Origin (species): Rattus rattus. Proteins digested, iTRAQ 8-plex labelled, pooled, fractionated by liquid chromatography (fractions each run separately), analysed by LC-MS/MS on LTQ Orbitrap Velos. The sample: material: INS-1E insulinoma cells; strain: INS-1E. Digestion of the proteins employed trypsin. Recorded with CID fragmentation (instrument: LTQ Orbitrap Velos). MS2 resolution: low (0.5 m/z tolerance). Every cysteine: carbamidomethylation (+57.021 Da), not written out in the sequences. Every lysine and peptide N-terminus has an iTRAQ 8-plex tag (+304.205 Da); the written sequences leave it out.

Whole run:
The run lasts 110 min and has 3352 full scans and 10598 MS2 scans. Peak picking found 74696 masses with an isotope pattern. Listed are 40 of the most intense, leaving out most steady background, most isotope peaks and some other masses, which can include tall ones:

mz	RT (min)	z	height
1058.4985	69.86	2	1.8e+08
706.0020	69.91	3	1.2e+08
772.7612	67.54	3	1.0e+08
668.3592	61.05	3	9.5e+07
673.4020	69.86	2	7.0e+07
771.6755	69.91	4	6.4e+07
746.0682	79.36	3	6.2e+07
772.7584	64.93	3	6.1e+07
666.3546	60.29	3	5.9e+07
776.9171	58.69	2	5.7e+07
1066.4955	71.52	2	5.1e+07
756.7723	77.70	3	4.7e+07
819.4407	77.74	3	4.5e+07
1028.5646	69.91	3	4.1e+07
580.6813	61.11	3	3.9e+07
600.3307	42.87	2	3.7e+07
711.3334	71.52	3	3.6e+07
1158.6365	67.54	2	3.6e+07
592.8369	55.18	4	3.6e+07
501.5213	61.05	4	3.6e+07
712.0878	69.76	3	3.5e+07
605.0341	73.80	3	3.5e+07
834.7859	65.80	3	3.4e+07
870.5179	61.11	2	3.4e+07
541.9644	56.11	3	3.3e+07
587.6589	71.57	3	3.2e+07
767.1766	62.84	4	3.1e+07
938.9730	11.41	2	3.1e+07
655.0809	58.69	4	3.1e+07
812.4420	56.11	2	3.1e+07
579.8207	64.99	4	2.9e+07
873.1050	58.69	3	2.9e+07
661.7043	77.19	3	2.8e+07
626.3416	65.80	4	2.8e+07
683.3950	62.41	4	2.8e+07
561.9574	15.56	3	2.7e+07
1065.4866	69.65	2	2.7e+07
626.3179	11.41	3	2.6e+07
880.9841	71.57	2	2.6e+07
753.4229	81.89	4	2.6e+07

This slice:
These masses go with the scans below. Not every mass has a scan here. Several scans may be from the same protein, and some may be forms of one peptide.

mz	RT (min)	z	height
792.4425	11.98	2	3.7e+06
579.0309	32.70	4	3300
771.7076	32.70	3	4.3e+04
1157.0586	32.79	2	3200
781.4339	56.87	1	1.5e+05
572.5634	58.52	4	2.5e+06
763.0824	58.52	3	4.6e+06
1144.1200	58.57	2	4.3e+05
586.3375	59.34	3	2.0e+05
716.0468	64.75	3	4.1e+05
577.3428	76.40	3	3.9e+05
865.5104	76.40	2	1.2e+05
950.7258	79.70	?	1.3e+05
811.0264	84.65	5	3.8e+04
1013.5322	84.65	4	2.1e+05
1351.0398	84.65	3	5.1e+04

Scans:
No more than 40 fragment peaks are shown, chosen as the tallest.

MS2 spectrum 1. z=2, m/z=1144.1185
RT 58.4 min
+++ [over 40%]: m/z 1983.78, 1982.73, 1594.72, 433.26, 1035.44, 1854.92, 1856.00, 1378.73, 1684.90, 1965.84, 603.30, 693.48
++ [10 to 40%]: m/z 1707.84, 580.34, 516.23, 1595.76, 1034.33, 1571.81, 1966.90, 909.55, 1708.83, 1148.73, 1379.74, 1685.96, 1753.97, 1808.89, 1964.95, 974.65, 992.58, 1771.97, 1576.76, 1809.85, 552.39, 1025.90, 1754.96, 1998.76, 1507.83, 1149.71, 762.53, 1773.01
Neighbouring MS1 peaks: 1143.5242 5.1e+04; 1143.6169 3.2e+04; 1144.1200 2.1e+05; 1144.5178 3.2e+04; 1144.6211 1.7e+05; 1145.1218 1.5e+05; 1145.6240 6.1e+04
Proposed sequence: QFLSETEKLSPEDR (firm)
Protein: Ubiquitin carboxyl-terminal hydrolase isozyme L1 (Uchl1, Q00981, Rattus norvegicus)
What each peak is:
m/z 433.26: b1
m/z 516.23: y4
m/z 552.39: a2
m/z 580.34: b2
m/z 603.30: y5
m/z 693.48: b3
m/z 762.53: b4-H2O
m/z 909.55: b5
m/z 992.58: b6-H2O
m/z 1148.73: y7
m/z 1149.71: y7 isotope
m/z 1378.73: y9
m/z 1379.74: y9 isotope
m/z 1507.83: y10
m/z 1571.81: b8
m/z 1576.76: y11-H2O
m/z 1594.72: y11
m/z 1595.76: y11 isotope
m/z 1684.90: b9
m/z 1685.96: b9 isotope
m/z 1707.84: y12
m/z 1708.83: y12 isotope
m/z 1753.97: b10-H2O
m/z 1771.97: b10
m/z 1773.01: b10 isotope
m/z 1854.92: y13
m/z 1856.00: y13 isotope

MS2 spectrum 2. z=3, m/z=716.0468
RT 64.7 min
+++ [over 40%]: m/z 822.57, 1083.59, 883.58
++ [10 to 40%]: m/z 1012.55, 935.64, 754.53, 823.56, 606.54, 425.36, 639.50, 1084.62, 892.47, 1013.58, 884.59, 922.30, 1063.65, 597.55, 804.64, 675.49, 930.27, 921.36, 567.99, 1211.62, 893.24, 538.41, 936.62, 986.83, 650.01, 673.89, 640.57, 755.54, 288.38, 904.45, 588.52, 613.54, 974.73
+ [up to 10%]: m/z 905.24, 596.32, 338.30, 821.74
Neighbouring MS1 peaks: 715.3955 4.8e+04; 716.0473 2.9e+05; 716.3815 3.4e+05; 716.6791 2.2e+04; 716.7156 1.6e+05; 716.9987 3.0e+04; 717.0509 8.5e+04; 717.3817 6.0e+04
Proposed sequence: TSLSEIQAEEDTLHLR (firm)
Protein: Angiopoietin-like 8 (Angptl8, A0A8I6A1K9, Rattus norvegicus)
What each peak is:
m/z 288.38: y2
m/z 425.36: y3
m/z 538.41: y4
m/z 567.99: b8²⁺
m/z 588.52: b3-H2O
m/z 597.55: y10-H2O²⁺
m/z 606.54: y10²⁺ or b3
m/z 639.50: y5
m/z 640.57: y5 isotope
m/z 675.49: b4-H2O
m/z 754.53: y6
m/z 755.54: y6 isotope
m/z 822.57: b5
m/z 823.56: b5 isotope
m/z 883.58: y7
m/z 884.59: y7 isotope
m/z 930.27: b14²⁺
m/z 935.64: b6
m/z 936.62: b6 isotope
m/z 986.83: b15²⁺
m/z 1012.55: y8
m/z 1013.58: y8 isotope
m/z 1063.65: b7
m/z 1083.59: y9
m/z 1084.62: y9 isotope
m/z 1211.62: y10

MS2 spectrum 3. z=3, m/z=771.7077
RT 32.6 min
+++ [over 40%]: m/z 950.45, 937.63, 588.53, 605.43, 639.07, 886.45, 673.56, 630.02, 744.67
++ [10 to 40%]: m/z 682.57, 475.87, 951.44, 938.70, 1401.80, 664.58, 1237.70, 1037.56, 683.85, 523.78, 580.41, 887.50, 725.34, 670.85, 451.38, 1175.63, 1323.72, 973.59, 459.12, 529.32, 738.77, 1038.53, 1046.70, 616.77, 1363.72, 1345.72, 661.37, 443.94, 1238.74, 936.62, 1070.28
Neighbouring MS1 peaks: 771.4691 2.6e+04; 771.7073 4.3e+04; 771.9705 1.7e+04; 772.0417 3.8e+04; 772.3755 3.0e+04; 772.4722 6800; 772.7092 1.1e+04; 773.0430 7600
Proposed sequence: RILTEEETSPQCQM[Oxidation]DR (firm)
Protein: NCK interacting protein with SH3 domain (Nckipsd, D3ZWX4, Rattus norvegicus)
What each peak is:
m/z 475.87: y7²⁺
m/z 523.78: b6²⁺
m/z 588.53: b7²⁺
m/z 630.02: b8-H2O²⁺
m/z 639.07: b8²⁺
m/z 673.56: b9-H2O²⁺
m/z 682.57: b9²⁺
m/z 725.34: y5
m/z 950.45: y7
m/z 951.44: y7 isotope
m/z 1037.56: y8
m/z 1038.53: y8 isotope
m/z 1046.70: b6
m/z 1070.28: b15²⁺
m/z 1175.63: b7
m/z 1345.72: b9-H2O
m/z 1363.72: b9

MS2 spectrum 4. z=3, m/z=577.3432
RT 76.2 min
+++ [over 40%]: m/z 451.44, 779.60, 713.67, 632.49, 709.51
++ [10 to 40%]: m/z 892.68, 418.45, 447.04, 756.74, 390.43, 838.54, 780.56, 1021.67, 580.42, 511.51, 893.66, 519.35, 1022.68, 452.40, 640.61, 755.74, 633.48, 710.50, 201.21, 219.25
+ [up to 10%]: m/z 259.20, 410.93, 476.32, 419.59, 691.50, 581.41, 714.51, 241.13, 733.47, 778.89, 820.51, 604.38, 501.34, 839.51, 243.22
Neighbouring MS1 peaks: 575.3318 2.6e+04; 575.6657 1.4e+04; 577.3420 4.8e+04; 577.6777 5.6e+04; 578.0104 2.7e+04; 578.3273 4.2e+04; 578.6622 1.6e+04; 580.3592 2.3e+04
Proposed sequence: ITLFLEEEK (firm)
Protein: Anillin, actin binding protein (Anln, A0A8I6AE50, Rattus norvegicus)
What each peak is:
m/z 390.43: a1 or b4²⁺
m/z 410.93: y4-H2O²⁺
m/z 418.45: b1
m/z 419.59: b1 isotope
m/z 447.04: b5²⁺
m/z 451.44: y1
m/z 452.40: y1 isotope
m/z 476.32: y5²⁺
m/z 501.34: b2-H2O
m/z 511.51: b6²⁺
m/z 519.35: b2
m/z 580.42: y2
m/z 581.41: y2 isotope
m/z 604.38: a3
m/z 632.49: b3
m/z 633.48: b3 isotope
m/z 640.61: b8²⁺
m/z 691.50: y3-H2O
m/z 709.51: y3
m/z 710.50: y3 isotope
m/z 779.60: b4
m/z 780.56: b4 isotope
m/z 820.51: y4-H2O
m/z 838.54: y4
m/z 839.51: y4 isotope
m/z 892.68: b5
m/z 893.66: b5 isotope
m/z 1021.67: b6
m/z 1022.68: b6 isotope

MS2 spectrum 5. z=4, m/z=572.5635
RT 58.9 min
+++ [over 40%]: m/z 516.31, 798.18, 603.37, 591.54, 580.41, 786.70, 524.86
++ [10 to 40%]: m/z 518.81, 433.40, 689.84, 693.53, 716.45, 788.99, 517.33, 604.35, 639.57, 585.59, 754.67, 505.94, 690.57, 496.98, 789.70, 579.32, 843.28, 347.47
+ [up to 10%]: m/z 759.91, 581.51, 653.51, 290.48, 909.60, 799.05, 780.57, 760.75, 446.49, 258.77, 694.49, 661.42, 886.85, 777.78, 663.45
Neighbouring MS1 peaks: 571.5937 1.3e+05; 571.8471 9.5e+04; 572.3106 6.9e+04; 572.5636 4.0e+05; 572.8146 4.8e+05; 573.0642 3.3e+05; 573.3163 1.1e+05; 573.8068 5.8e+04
Same neutral mass as scan 1, in a different charge state. The peaks in common include scan 1's b1, b2, b3, b5, y4 and y5.
Proposed sequence: QFLSETEKLSPEDR (firm)
Protein: Ubiquitin carboxyl-terminal hydrolase isozyme L1 (Uchl1, Q00981, Rattus norvegicus)
What each peak is:
m/z 258.77: y4²⁺
m/z 347.47: b3²⁺
m/z 433.40: b1
m/z 505.94: b6²⁺
m/z 516.31: y4
m/z 517.33: y4 isotope
m/z 580.41: b2
m/z 581.51: b2 isotope
m/z 603.37: y5
m/z 604.35: y5 isotope
m/z 639.57: y8²⁺
m/z 689.84: y9²⁺
m/z 693.53: b3
m/z 694.49: b3 isotope
m/z 716.45: y6
m/z 754.67: y10²⁺
m/z 780.57: b4
m/z 786.70: b8²⁺
m/z 788.99: y11-H2O²⁺
m/z 798.18: y11²⁺
m/z 843.28: b9²⁺
m/z 886.85: b10²⁺
m/z 909.60: b5

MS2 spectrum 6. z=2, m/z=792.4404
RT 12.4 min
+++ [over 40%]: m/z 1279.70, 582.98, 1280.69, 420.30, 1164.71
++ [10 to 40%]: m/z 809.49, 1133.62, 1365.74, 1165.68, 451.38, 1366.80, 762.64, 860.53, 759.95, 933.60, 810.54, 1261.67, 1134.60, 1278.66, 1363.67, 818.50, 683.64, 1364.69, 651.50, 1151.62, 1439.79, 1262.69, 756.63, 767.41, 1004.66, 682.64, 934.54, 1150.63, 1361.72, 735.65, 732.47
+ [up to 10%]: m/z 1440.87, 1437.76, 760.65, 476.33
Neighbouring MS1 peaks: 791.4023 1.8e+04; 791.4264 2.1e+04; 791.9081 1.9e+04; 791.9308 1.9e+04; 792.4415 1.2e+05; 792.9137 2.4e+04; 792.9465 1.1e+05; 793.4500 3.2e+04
Proposed sequence: DVREEAEK (speculative)
Protein: Proteasome subunit alpha type-3 (Psma3, P18422, Rattus norvegicus), if the peptide is right
What each peak is:
m/z 420.30: b1
m/z 451.38: y1
m/z 582.98: y7²⁺
m/z 651.50: y3
m/z 933.60: b5
m/z 934.54: b5 isotope
m/z 1004.66: b6
m/z 1133.62: b7
m/z 1134.60: b7 isotope
m/z 1164.71: y7
m/z 1165.68: y7 isotope

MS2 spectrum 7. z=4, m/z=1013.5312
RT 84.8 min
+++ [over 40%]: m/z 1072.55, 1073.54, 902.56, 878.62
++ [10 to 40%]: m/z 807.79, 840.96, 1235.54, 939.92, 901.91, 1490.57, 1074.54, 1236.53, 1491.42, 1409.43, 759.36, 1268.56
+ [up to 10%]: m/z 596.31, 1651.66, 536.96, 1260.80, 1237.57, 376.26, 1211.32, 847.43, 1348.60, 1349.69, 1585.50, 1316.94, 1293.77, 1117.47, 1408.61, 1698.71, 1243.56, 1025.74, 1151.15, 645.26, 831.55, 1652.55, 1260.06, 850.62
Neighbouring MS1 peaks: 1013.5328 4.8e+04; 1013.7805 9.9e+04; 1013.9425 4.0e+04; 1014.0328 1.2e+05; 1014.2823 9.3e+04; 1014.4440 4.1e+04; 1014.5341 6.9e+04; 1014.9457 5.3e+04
Proposed sequence: ANPETDPEALFQKEQLVLALYPQTTCFYR (good)
Protein: SAGA-associated factor 29 (Sgf29, P0C606, Rattus norvegicus)
What each peak is:
m/z 376.26: b1
m/z 536.96: y8²⁺
m/z 645.26: y4
m/z 847.43: y6
m/z 1025.74: b13²⁺
m/z 1072.55: y8
m/z 1073.54: y8 isotope
m/z 1235.54: y9
m/z 1236.53: y9 isotope
m/z 1260.06: b17²⁺
m/z 1316.94: b18²⁺
m/z 1348.60: y10
m/z 1349.69: y10 isotope
m/z 1490.57: b21²⁺

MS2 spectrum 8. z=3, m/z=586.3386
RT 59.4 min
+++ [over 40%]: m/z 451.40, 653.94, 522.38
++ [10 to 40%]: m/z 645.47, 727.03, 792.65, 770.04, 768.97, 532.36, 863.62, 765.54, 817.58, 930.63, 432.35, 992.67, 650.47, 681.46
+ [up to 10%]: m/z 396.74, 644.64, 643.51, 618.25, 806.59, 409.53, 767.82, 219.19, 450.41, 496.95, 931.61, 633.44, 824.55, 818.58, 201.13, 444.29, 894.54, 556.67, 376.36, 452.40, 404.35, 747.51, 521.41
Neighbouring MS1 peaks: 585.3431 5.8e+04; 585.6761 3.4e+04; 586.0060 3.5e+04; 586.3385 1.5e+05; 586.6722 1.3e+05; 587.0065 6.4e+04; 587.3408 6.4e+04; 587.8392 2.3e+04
Proposed sequence: AGVLFAEDQAK (firm)
Protein: POP1 homolog, ribonuclease P/MRP subunit (Pop1, D4AE75, Rattus norvegicus)
What each peak is:
m/z 376.36: b1
m/z 396.74: b5²⁺
m/z 432.35: b6²⁺
m/z 451.40: y1
m/z 452.40: y1 isotope
m/z 496.95: b7²⁺
m/z 522.38: y2
m/z 532.36: b3
m/z 618.25: b9²⁺
m/z 633.44: y3-NH3
m/z 645.47: b4
m/z 650.47: y3
m/z 653.94: b10²⁺
m/z 747.51: y4-H2O
m/z 765.54: y4
m/z 792.65: b5
m/z 863.62: b6
m/z 894.54: y5
m/z 992.67: b7

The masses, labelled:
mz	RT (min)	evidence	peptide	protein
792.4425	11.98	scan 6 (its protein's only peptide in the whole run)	DVREEAEK (only a guess)	Psma3, if the peptide is right (rests on one peptide)
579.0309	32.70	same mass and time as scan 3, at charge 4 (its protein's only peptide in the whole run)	RILTEEETSPQCQM[Oxidation]DR	Nckipsd (rests on one peptide)
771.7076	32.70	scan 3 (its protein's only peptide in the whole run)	RILTEEETSPQCQM[Oxidation]DR	Nckipsd (rests on one peptide)
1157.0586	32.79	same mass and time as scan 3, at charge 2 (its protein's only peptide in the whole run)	RILTEEETSPQCQM[Oxidation]DR	Nckipsd (rests on one peptide)
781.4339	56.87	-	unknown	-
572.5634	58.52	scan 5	QFLSETEKLSPEDR	Uchl1
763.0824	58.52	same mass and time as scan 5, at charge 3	QFLSETEKLSPEDR	Uchl1
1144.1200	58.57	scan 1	QFLSETEKLSPEDR	Uchl1
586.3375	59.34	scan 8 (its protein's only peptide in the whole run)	AGVLFAEDQAK	Pop1 (rests on one peptide)
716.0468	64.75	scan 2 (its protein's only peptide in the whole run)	TSLSEIQAEEDTLHLR	Angptl8 (rests on one peptide)
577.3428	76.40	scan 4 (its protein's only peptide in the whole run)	ITLFLEEEK	Anln (rests on one peptide)
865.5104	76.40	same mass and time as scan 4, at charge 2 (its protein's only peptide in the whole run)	ITLFLEEEK	Anln (rests on one peptide)
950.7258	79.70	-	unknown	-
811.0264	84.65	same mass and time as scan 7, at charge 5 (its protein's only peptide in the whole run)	ANPETDPEALFQKEQLVLALYPQTTCFYR	Sgf29 (rests on one peptide)
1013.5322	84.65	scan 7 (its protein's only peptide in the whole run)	ANPETDPEALFQKEQLVLALYPQTTCFYR	Sgf29 (rests on one peptide)
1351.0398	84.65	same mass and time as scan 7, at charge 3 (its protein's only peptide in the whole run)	ANPETDPEALFQKEQLVLALYPQTTCFYR	Sgf29 (rests on one peptide)